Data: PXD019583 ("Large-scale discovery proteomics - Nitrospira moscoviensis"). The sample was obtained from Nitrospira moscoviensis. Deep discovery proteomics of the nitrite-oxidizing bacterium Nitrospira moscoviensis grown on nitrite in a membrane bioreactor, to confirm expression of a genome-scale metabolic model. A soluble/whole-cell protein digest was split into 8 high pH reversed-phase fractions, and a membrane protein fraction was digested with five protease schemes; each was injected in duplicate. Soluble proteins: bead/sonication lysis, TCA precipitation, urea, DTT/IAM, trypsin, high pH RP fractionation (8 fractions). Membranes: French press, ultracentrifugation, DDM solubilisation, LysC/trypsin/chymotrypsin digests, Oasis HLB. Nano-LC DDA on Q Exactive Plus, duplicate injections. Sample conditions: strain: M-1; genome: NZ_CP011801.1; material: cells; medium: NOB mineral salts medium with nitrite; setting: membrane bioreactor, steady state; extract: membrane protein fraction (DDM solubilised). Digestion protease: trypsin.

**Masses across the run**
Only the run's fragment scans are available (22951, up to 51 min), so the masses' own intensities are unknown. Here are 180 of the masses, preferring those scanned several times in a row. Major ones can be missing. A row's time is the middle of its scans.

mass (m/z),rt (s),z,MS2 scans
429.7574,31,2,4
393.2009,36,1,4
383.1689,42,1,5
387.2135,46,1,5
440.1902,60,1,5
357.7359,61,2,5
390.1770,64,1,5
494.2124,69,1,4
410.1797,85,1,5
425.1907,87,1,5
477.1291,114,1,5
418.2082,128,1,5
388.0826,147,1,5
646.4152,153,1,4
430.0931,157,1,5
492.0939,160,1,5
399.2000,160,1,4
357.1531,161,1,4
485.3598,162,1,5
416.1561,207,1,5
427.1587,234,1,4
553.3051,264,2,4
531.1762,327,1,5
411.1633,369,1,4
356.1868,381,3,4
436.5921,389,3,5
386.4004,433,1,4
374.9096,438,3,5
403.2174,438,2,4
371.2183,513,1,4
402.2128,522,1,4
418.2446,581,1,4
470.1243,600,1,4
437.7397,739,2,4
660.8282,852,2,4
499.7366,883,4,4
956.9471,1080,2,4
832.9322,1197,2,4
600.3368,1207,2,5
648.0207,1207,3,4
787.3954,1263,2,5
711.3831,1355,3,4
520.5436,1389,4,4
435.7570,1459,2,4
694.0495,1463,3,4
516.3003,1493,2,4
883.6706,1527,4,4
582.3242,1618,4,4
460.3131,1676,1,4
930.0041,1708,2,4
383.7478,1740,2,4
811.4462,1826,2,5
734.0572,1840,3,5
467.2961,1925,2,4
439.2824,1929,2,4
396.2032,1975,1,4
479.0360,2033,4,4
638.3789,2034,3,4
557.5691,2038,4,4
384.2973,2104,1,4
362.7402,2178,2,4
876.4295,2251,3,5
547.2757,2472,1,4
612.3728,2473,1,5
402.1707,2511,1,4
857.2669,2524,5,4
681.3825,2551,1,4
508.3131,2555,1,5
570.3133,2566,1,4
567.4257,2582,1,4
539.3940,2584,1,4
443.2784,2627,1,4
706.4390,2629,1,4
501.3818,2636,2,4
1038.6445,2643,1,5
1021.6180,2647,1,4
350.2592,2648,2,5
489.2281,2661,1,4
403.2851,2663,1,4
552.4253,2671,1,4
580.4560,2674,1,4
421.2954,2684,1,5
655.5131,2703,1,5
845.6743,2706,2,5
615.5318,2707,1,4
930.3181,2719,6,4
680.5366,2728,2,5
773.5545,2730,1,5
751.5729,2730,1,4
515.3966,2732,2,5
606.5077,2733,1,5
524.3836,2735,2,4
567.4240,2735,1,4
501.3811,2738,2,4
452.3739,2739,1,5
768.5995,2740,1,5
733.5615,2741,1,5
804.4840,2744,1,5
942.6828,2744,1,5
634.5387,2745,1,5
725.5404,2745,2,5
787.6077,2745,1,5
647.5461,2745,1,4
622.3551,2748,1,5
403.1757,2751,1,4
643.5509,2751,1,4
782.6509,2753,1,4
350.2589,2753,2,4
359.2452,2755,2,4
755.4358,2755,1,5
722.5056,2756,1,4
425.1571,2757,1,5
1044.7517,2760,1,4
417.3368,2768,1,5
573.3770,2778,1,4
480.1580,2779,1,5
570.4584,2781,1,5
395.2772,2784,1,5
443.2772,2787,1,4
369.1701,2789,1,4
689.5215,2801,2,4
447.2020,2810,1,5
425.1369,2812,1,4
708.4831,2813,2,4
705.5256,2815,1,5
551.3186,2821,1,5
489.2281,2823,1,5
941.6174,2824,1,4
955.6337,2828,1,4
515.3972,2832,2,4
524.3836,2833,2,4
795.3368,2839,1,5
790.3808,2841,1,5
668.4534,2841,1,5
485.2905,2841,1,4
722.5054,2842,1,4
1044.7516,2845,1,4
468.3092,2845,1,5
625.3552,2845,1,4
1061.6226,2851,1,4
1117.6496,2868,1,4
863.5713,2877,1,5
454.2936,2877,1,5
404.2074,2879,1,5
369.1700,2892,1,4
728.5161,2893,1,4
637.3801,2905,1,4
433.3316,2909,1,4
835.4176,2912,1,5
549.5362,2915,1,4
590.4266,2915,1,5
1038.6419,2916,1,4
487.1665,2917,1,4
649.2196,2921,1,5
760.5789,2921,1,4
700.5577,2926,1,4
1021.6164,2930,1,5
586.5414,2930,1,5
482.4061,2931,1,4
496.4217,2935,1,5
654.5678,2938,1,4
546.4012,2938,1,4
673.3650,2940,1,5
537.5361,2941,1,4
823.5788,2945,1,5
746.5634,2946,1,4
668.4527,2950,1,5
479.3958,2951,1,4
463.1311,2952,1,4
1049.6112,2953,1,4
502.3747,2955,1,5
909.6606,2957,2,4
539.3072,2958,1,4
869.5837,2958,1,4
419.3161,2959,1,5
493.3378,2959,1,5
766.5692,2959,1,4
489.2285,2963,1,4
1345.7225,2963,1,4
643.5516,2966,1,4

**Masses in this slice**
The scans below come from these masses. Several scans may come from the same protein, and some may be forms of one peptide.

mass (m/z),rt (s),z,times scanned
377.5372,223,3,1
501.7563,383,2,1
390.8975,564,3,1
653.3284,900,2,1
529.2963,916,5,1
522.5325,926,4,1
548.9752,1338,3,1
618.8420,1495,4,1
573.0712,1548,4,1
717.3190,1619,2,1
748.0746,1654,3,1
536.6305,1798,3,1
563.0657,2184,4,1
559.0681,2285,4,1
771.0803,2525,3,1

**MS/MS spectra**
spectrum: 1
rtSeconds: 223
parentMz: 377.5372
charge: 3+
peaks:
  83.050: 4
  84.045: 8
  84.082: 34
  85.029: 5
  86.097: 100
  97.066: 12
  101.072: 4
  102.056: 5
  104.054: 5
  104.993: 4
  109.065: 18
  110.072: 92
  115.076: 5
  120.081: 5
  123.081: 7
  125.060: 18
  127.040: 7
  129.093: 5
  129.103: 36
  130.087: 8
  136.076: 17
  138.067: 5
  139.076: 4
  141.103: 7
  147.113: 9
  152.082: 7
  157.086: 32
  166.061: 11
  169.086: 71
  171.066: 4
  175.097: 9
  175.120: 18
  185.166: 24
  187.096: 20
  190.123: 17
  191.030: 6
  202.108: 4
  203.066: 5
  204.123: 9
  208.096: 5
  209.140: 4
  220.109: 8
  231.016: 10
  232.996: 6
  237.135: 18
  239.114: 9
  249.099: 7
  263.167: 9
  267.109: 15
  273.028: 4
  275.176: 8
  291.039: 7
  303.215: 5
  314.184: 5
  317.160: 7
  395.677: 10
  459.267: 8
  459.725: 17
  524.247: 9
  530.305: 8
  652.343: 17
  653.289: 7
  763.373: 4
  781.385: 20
Assignment: LVHEGYERK, probability 99%
From: Protein translocase subunit SecA (secA, A0A0K2G7Q5)
Identified fragments: 86.097 imm. L/I, 110.072 imm. H, 129.103 y1-H2O, 84.082 imm. K-NH3, 185.166 a2, 781.385 y6, 136.076 imm. Y, 459.725 y7++, 652.343 y5, 147.113 y1, 84.045 imm. E-H2O, 130.087 y1-NH3, 303.215 y2, 102.056 imm. E, 763.373 y6-H2O

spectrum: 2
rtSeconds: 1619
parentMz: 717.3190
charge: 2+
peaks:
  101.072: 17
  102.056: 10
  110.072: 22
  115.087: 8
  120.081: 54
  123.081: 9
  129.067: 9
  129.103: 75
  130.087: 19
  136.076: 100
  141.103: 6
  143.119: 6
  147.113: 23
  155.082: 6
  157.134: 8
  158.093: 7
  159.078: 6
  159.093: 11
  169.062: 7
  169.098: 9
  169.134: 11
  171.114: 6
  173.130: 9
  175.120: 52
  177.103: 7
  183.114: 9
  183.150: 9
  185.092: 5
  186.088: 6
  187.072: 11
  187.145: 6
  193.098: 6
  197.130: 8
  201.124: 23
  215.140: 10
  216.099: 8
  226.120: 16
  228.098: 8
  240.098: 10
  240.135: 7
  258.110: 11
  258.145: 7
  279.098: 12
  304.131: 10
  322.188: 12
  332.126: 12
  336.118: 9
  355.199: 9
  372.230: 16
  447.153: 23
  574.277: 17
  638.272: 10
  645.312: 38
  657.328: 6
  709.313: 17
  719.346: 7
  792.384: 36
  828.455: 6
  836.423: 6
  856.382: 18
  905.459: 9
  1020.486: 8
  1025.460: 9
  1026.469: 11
Assignment: EGYDLFAGM[+15.9949]MQR, probability 60% or EGYDLFAGMM[+15.9949]QR, probability 30%
From: Protein translocase subunit SecA (secA, A0A0K2G7Q5)
Identified fragments under the best match: 136.076 imm. Y, 120.081 imm. F, 175.120 y1, 645.312 y6-CH4SO, 792.384 y7-CH4SO, 447.153 b4-H2O, 856.382 y7, 574.277 y5-CH4SO, 709.313 y6, 101.072 imm. Q, 332.126 b3-H2O, 187.072 b2, 638.272 y5, 102.056 a1, 336.118 internal GYD, 169.062 b2-H2O, 158.093 y1-NH3, 159.078 a2

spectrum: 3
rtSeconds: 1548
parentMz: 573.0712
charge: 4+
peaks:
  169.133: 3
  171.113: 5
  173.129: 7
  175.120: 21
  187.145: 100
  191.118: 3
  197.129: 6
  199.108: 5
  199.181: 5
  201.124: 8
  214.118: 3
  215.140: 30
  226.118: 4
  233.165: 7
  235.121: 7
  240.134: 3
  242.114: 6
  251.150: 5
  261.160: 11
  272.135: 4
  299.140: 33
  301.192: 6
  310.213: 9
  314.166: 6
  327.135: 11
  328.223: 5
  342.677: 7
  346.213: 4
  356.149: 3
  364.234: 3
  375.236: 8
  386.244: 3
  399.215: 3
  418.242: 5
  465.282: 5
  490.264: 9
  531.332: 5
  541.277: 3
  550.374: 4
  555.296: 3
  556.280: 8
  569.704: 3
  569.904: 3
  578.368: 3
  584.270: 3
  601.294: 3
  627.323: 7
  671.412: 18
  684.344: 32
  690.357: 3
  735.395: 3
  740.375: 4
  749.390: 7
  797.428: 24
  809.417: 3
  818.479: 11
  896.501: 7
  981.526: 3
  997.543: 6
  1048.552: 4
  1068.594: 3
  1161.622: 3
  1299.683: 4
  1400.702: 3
Assignment: TLITLLHPTSGSATVLGHDTVR, probability 99%
From: Daunorubicin/doxorubicin resistance ATP-binding protein DrrA (drrA, A0A0K2G7I3)
Identified fragments: 187.145 a2, 684.344 y6, 215.140 b2, 797.428 y7, 175.120 y1, 490.264 y4, 310.213 b3-H2O, 201.124 internal TV, 375.236 y3, 173.129 internal TV-CO, 627.323 y5, 749.390 y15++, 235.121 internal HP, 342.677 y6++, 896.501 y8, 314.166 y5++, 997.543 y9, 197.129 b2-H2O, 251.150 internal LH, 328.223 b3, 199.108 internal PT, 171.113 internal LG, 465.282 internal TLLH, 1299.683 y13, 740.375 y15-H2O++, 399.215 y7++, 981.526 y19++, 1068.594 y10, 364.234 internal LLH, 1400.702 y14

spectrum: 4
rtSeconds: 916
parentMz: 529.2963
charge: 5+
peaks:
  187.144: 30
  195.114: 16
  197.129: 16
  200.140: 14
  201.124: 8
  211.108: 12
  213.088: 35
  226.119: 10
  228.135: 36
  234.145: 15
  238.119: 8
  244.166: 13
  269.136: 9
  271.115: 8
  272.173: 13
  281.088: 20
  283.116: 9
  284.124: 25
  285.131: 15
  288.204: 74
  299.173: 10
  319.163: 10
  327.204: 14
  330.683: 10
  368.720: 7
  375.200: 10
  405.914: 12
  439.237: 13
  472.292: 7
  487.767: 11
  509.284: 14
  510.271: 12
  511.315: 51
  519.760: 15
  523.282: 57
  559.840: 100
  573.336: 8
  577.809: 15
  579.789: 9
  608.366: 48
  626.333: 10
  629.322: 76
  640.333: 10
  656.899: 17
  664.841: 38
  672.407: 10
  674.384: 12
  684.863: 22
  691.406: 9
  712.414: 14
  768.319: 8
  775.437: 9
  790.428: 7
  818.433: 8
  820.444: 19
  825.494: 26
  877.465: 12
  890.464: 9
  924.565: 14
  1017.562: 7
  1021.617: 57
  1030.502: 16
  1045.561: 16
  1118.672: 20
Assignment: VQAVRHEGPAPDAPPPPVISRPQPK via the M+2 peak, probability 99%
From: Protein translocase subunit SecA (secA, A0A0K2G7Q5)
Identified fragments: 559.840 y10++, 629.322 b12++, 523.282 b10++, 1021.617 y9, 511.315 y9++, 608.366 y11++, 664.841 b13++, 228.135 b2, 213.088 internal PD, 825.494 y7, 284.124 internal EGP, 1118.672 y10, 820.444 b7, 656.899 y12++, 197.129 internal PV, 195.114 internal PP, 1045.561 b10, 200.140 a2, 924.565 y8, 712.414 y6, 244.166 y2, 439.237 b8++, 877.465 b8, 405.914 y11+++, 211.108 b2-NH3, 487.767 b9++, 299.173 b3, 226.119 internal PQ, 691.406 b6, 201.124 internal IS, 1017.562 a10

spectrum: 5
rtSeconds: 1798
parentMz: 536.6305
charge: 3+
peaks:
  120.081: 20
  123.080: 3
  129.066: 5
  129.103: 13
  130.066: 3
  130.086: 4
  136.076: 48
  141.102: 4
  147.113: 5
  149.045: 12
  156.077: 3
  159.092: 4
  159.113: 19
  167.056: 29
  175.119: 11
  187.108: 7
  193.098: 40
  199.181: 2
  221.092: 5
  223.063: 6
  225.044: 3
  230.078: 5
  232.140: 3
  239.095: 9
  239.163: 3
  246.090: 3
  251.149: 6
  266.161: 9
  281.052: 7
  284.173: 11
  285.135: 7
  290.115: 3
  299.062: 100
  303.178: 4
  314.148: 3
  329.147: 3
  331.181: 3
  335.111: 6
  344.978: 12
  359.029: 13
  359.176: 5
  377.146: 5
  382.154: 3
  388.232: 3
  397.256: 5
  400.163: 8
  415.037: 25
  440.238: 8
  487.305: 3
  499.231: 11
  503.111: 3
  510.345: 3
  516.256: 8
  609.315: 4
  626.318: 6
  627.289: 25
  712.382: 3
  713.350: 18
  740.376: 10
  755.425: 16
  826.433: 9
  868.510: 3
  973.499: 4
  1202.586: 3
Assignment: HFDVQLIGGMILHK, probability 99%
From: Protein translocase subunit SecA (secA, A0A0K2G7Q5)
Identified fragments: 627.289 b5, 120.081 imm. F, 755.425 y7, 129.103 y1-H2O, 499.231 b4, 284.173 y2, 740.376 b6, 266.161 y2-H2O, 400.163 b3, 285.135 b2, 397.256 y3, 147.113 y1, 359.176 internal IGGM, 130.086 y1-NH3, 510.345 y4, 382.154 b3-H2O, 712.382 a6, 314.148 b5++, 246.090 internal GGM, 868.510 y8
Probable second peptide in the scan: GYSVNDFLSWHQR (3+, m/z 536.92): 175.119 y1, 221.092 b2, 303.178 y2, 440.238 y3, 626.318 y4, 713.350 y5, 826.433 y6, 973.499 y7

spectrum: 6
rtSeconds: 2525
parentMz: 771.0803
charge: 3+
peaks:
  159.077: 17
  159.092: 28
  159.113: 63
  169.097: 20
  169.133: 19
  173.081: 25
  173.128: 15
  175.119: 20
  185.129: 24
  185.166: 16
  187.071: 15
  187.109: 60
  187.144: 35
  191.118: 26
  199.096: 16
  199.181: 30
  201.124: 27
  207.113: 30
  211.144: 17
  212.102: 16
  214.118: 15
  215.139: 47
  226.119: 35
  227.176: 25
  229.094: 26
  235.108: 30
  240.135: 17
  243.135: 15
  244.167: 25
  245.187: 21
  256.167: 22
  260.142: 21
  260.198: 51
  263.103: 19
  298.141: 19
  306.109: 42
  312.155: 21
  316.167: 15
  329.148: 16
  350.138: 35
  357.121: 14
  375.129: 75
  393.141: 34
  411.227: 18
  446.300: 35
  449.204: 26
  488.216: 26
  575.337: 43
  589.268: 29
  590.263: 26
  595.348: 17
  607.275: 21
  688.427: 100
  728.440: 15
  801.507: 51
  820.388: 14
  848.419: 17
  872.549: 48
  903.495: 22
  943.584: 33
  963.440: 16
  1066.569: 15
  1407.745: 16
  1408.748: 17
Assignment: no peptide assigned

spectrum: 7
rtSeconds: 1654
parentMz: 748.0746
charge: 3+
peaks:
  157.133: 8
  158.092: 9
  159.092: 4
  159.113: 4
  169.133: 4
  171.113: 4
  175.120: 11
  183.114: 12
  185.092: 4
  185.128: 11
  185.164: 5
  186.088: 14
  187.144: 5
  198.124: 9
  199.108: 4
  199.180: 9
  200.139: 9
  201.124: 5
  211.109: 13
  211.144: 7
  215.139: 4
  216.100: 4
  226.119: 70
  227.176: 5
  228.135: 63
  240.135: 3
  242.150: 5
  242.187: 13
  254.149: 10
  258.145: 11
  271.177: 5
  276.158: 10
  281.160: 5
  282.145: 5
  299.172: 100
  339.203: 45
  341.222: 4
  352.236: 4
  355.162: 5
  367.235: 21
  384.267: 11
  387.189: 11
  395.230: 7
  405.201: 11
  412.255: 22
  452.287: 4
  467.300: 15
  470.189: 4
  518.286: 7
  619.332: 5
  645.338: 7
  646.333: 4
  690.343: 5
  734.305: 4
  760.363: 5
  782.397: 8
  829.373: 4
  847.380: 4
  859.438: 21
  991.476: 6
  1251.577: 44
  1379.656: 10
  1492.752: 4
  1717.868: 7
Assignment: INAIIPQLKPEQDYTIEEK, probability 99%
From: Protein translocase subunit SecA (secA, A0A0K2G7Q5)
Identified fragments: 299.172 b3, 226.119 internal PQ, 228.135 b2, 339.203 internal IPQ, 1251.577 y10, 412.255 b4, 859.438 y14++, 467.300 internal PQLK, 186.088 internal NA, 211.109 b2-NH3, 242.187 internal LK, 387.189 y3-H2O, 405.201 y3, 185.128 internal AI, 258.145 y2-H2O, 276.158 y2, 1379.656 y11, 198.124 internal PQ-CO, 200.139 a2, 158.092 internal NA-CO, 199.180 internal II-CO, 157.133 internal AI-CO, 782.397 y6, 395.230 b4-NH3, 211.144 internal IP, 518.286 y4, 1717.868 y14, 281.160 b3-H2O, 271.177 a3, 242.150 internal QL, 619.332 y5, 187.144 internal TI-CO, 355.162 internal PEQ, 690.343 y11++, 282.145 b3-NH3, 227.176 internal II, 215.139 internal TI, 1492.752 y12, 734.305 internal PEQDYT, 470.189 internal PEQD, 452.287 internal IIPQ

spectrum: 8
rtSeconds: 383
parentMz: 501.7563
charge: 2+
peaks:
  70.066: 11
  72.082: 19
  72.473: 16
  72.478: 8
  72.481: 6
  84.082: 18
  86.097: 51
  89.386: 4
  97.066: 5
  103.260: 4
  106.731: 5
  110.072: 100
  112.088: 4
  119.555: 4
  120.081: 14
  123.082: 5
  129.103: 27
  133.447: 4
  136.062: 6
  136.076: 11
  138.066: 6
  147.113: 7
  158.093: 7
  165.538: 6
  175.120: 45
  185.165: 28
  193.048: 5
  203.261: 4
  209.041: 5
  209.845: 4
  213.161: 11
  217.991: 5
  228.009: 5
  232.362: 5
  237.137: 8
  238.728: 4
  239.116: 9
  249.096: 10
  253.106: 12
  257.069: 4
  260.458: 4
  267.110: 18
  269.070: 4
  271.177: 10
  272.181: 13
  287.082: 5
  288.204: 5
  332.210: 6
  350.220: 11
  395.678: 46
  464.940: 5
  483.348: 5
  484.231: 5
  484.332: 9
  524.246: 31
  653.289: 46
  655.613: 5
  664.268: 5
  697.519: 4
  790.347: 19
Against scan 1, this peptide measures about 128.09 Da lighter. Moved by the same mass, divided by the ion's charge: scan 1's y2 to 175.120 (y1 here), y5 to 524.246 (y4 here), y6 to 653.289 (y5 here), y7++ to 395.678 (y6++ here).
Assignment: LVHEGYER, probability 95%
From: Protein translocase subunit SecA (secA, A0A0K2G7Q5)
Identified fragments: 110.072 imm. H, 86.097 imm. L/I, 653.289 y5, 395.678 y6++, 175.120 y1, 524.246 y4, 185.165 a2, 790.347 y6, 72.082 imm. V, 267.110 internal HE, 136.076 imm. Y, 350.220 b3, 213.161 b2, 249.096 internal HE-H2O, 239.116 internal HE-CO, 237.137 internal VH, 158.093 y1-NH3, 332.210 b3-H2O, 112.088 imm. R-NH3

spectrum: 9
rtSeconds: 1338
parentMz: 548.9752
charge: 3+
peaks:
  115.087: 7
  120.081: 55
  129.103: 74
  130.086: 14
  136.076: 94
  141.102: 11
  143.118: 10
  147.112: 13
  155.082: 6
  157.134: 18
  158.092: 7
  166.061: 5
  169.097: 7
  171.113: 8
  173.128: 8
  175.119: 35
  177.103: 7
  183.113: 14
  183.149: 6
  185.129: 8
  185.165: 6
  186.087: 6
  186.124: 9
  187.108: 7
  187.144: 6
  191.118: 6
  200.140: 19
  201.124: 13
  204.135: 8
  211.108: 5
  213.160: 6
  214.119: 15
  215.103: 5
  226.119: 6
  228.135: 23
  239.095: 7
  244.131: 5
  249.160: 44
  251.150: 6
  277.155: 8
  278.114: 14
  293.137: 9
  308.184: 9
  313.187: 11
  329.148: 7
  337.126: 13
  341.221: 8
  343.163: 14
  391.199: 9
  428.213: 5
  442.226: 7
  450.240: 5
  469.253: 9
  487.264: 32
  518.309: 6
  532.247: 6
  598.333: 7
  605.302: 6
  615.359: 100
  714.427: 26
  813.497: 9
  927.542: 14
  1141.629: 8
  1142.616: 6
Assignment: IYNLDVNVVPTNRK, probability 99%
From: Protein translocase subunit SecA (secA, A0A0K2G7Q5)
Identified fragments: 615.359 y5, 136.076 imm. Y, 129.103 y1-H2O, 249.160 a2, 714.427 y6, 228.135 internal NL, 200.140 internal NL-CO, 214.119 internal VN, 927.542 y8, 130.086 y1-NH3, 278.114 internal YN, 343.163 internal NLD, 147.112 y1, 313.187 internal VNV, 469.253 internal PTNR, 391.199 b3, 186.124 internal VN-CO, 308.184 y5++, 813.497 y7, 1141.629 y10, 277.155 b2, 187.108 internal DV-CO, 329.148 internal DVN, 598.333 y5-NH3, 518.309 y4, 215.103 internal DV, 428.213 internal DVNV

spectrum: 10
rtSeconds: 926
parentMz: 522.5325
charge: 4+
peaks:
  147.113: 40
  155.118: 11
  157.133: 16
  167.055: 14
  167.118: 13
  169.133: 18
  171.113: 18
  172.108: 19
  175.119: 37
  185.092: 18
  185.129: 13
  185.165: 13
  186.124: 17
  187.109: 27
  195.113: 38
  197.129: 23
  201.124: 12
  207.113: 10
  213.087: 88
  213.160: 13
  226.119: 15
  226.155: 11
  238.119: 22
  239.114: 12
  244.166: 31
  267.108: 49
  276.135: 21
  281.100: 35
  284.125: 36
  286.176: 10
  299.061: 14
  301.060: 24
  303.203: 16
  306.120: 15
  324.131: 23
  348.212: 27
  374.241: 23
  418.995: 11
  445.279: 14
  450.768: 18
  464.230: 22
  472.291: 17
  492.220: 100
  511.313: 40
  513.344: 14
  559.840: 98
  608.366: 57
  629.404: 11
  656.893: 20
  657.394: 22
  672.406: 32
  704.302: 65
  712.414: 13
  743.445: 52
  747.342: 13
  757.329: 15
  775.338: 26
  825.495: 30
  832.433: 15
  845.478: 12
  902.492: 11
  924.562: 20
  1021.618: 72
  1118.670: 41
Assignment: HEGPAPDAPPPPVISRPQPK, probability 99%
From: Protein translocase subunit SecA (secA, A0A0K2G7Q5)
Identified fragments: 492.220 b5, 559.840 y10++, 213.087 internal PD, 1021.618 y9, 704.302 b7, 608.366 y11++, 267.108 b2, 1118.670 y10, 511.313 y9++, 147.113 y1, 195.113 internal PP, 284.125 internal EGP, 244.166 y2, 825.495 y7, 775.338 b8, 324.131 b3, 197.129 internal PV, 657.394 y12++ 13C, 464.230 a5, 924.562 y8, 656.893 y12++, 185.092 internal PD-CO, 169.133 internal PV-CO, 306.120 b3-H2O, 757.329 b8-H2O, 226.119 internal PQ, 167.118 internal PP-CO, 213.160 internal VI, 185.165 internal VI-CO, 712.414 y6, 747.342 a8, 201.124 internal IS, 239.114 a2, 902.492 y18-NH3++, 226.155 y2-H2O

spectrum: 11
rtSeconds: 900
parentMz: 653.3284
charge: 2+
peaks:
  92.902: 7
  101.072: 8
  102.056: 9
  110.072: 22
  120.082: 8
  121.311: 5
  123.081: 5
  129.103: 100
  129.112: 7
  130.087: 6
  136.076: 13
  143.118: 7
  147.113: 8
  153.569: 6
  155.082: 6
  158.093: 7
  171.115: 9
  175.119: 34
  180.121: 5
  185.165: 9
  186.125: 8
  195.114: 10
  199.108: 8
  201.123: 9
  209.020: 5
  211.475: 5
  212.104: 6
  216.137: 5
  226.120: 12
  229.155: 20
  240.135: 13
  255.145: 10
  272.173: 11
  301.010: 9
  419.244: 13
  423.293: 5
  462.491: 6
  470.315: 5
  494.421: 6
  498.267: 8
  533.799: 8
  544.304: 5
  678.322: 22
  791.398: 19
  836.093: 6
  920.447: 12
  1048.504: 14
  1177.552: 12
Assignment: KEQELGSDLMR, probability 99%
From: Protein translocase subunit SecA (secA, A0A0K2G7Q5)
Identified fragments: 175.119 y1, 678.322 y6, 791.398 y7, 1048.504 y9, 240.135 b2-H2O, 419.244 y3, 1177.552 y10, 920.447 y8, 102.056 imm. E, 101.072 imm. Q, 129.112 imm. R, 158.093 y1-NH3

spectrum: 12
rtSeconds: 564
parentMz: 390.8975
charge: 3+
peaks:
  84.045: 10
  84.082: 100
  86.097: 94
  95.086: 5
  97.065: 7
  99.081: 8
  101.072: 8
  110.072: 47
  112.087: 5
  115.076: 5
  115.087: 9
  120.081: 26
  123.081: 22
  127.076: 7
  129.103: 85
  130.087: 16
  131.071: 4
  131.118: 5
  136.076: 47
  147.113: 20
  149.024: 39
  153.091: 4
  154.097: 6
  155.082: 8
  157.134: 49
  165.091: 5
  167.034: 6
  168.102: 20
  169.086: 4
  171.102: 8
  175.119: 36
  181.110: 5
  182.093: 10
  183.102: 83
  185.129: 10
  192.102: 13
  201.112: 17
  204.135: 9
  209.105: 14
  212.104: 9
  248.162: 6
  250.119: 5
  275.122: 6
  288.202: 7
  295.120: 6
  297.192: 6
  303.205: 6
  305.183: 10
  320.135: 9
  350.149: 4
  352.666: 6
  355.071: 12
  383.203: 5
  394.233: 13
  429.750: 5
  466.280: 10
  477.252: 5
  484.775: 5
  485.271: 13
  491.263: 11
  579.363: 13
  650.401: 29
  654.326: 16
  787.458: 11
Assignment: ALQAHALYKR, probability 99%
From: Protein translocase subunit SecA (secA, A0A0K2G7Q5)
Identified fragments: 84.082 imm. K-NH3, 86.097 imm. L/I, 157.134 a2, 110.072 imm. H, 136.076 imm. Y, 175.119 y1, 650.401 y5, 579.363 y4, 394.233 y6++, 485.271 y8-NH3++, 787.458 y6, 466.280 y3, 185.129 b2, 84.045 imm. Q-NH3, 101.072 imm. Q, 429.750 y7++, 112.087 imm. R-NH3

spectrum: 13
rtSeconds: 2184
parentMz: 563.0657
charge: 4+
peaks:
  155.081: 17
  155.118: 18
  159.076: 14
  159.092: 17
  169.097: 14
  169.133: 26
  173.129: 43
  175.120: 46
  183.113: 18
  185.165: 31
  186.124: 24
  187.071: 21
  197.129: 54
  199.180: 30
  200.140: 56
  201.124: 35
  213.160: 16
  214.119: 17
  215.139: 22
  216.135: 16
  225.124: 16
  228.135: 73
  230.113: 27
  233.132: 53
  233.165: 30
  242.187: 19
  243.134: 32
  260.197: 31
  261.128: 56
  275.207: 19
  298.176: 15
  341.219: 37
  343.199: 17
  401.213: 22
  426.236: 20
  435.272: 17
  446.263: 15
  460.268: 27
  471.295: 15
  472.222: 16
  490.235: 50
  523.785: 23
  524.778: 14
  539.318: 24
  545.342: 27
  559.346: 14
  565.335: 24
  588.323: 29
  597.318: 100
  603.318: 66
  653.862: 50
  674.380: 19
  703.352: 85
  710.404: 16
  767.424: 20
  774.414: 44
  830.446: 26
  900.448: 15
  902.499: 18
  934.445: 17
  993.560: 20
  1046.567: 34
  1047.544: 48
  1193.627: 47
Assignment: M[+15.9949]LTQLLNLIFGSKNDREIK, probability 99%
From: Protein translocase subunit SecA (secA, A0A0K2G7Q5)
Identified fragments: 597.318 y10++, 603.318 b5, 261.128 b2, 197.129 b2-CH4SO, 233.132 a2, 490.235 b4, 653.862 y11++, 1193.627 y10, 774.414 y6, 341.219 internal LLN, 1046.567 y9, 260.197 y2, 545.342 y4, 830.446 b7, 539.318 b5-CH4SO, 523.785 y9++, 426.236 b4-CH4SO, 767.424 y13++, 242.187 y2-H2O, 343.199 internal LTQ, 710.404 y12++, 472.222 b4-H2O, 298.176 b3-CH4SO

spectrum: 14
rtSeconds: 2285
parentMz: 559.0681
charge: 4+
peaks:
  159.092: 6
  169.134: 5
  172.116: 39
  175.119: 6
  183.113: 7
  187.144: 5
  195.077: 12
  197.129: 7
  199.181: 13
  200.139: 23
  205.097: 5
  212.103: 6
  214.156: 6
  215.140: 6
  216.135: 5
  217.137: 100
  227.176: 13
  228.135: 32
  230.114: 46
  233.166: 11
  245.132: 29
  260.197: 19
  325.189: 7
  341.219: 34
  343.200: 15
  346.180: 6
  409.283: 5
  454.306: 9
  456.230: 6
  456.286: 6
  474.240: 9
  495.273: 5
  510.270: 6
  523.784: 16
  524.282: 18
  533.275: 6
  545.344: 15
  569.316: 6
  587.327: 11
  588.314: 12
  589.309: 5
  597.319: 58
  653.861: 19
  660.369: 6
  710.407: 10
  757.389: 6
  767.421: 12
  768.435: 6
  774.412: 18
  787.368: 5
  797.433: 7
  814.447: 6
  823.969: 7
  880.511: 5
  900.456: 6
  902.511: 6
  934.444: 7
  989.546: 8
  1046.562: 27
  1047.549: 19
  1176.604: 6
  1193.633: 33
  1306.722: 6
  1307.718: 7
Relative to scan 13, the neutral mass is about 15.99 Da lighter. The peaks in common include that scan's y6, y9, y9++, y10, y10++, y11++, y12++ and y13++. Shifted by that mass: scan 13's b2 to 245.132, b4 to 474.240, b5 to 587.327, b7 to 814.447.
Assignment: MLTQLLNLIFGSKNDREIK, probability 99%
From: Protein translocase subunit SecA (secA, A0A0K2G7Q5)
Identified fragments: 217.137 a2, 597.319 y10++, 230.114 internal TQ, 341.219 internal LLN, 1193.633 y10, 228.135 internal LN, 245.132 b2, 1046.562 y9, 200.139 internal LN-CO, 260.197 y2, 653.861 y11++, 774.412 y6, 524.282 y9++ 13C, 523.784 y9++, 545.344 y4, 343.200 internal LTQ, 199.181 internal LL-CO, 227.176 internal LL, 588.314 y10-H2O++, 767.421 y13++, 587.327 b5, 710.407 y12++, 454.306 internal LLNL, 474.240 b4, 989.546 y8, 823.969 y14++, 325.189 internal LTQ-H2O, 197.129 internal LT-H2O, 1307.718 y11 13C, 797.433 b7-NH3, 215.140 internal LT, 902.511 y7, 212.103 internal TQ-H2O, 660.369 y5, 346.180 b3, 456.286 internal LTQL, 569.316 b5-H2O, 757.389 y6-NH3, 1306.722 y11, 1176.604 y10-NH3, 814.447 b7, 456.230 b4-H2O, 880.511 y15++, 495.273 y8++, 205.097 internal FG, 216.135 internal SK, 187.144 internal LT-CO

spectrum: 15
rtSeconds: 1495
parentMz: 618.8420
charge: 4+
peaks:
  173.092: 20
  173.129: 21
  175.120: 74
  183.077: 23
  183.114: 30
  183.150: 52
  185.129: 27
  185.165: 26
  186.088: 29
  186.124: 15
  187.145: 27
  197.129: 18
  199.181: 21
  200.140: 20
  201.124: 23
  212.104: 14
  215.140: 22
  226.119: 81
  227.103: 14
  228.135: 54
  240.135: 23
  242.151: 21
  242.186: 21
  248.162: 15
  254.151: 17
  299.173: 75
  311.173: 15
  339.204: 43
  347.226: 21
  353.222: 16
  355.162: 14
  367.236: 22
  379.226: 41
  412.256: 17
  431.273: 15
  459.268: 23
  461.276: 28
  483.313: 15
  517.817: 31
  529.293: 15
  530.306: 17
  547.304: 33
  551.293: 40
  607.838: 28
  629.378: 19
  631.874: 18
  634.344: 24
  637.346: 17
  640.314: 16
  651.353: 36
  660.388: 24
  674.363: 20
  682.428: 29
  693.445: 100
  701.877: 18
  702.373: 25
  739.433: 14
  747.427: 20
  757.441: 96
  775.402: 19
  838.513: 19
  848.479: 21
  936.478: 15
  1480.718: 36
Assignment: INAIIPQLKPEQDYTIEEKTK via the M+1 peak, probability 90%
From: Protein translocase subunit SecA (secA, A0A0K2G7Q5)
Identified fragments: 299.173 b3, 228.135 b2, 1480.718 y12, 634.344 y5, 848.479 y7, 747.427 y6, 200.140 a2, 412.256 b4, 248.162 y2

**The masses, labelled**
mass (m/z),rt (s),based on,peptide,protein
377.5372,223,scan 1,LVHEGYERK,secA
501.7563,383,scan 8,LVHEGYER,secA
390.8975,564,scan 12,ALQAHALYKR,secA
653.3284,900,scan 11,KEQELGSDLMR,secA
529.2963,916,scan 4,VQAVRHEGPAPDAPPPPVISRPQPK via the M+2 peak,secA
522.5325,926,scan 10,HEGPAPDAPPPPVISRPQPK,secA
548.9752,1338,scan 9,IYNLDVNVVPTNRK,secA
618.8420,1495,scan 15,INAIIPQLKPEQDYTIEEKTK via the M+1 peak,secA
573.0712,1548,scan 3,TLITLLHPTSGSATVLGHDTVR,drrA
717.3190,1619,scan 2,EGYDLFAGM[+15.9949]MQR (site uncertain),secA
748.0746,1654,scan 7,INAIIPQLKPEQDYTIEEK,secA
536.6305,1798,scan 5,HFDVQLIGGMILHK,secA
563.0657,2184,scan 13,M[+15.9949]LTQLLNLIFGSKNDREIK,secA
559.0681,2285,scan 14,MLTQLLNLIFGSKNDREIK,secA
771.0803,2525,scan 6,unknown,-

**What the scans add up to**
- Scans 1, 2, 4, 5, 7, 8, 9, 10, 11, 12, 13, 14 and 15: 12 peptides of Protein translocase subunit SecA (secA, A0A0K2G7Q5). These scans cover residues 1-19, 83-96, 258-278, 314-323, 405-418, 753-771, 817-828 and 840-864 of its 907 residues.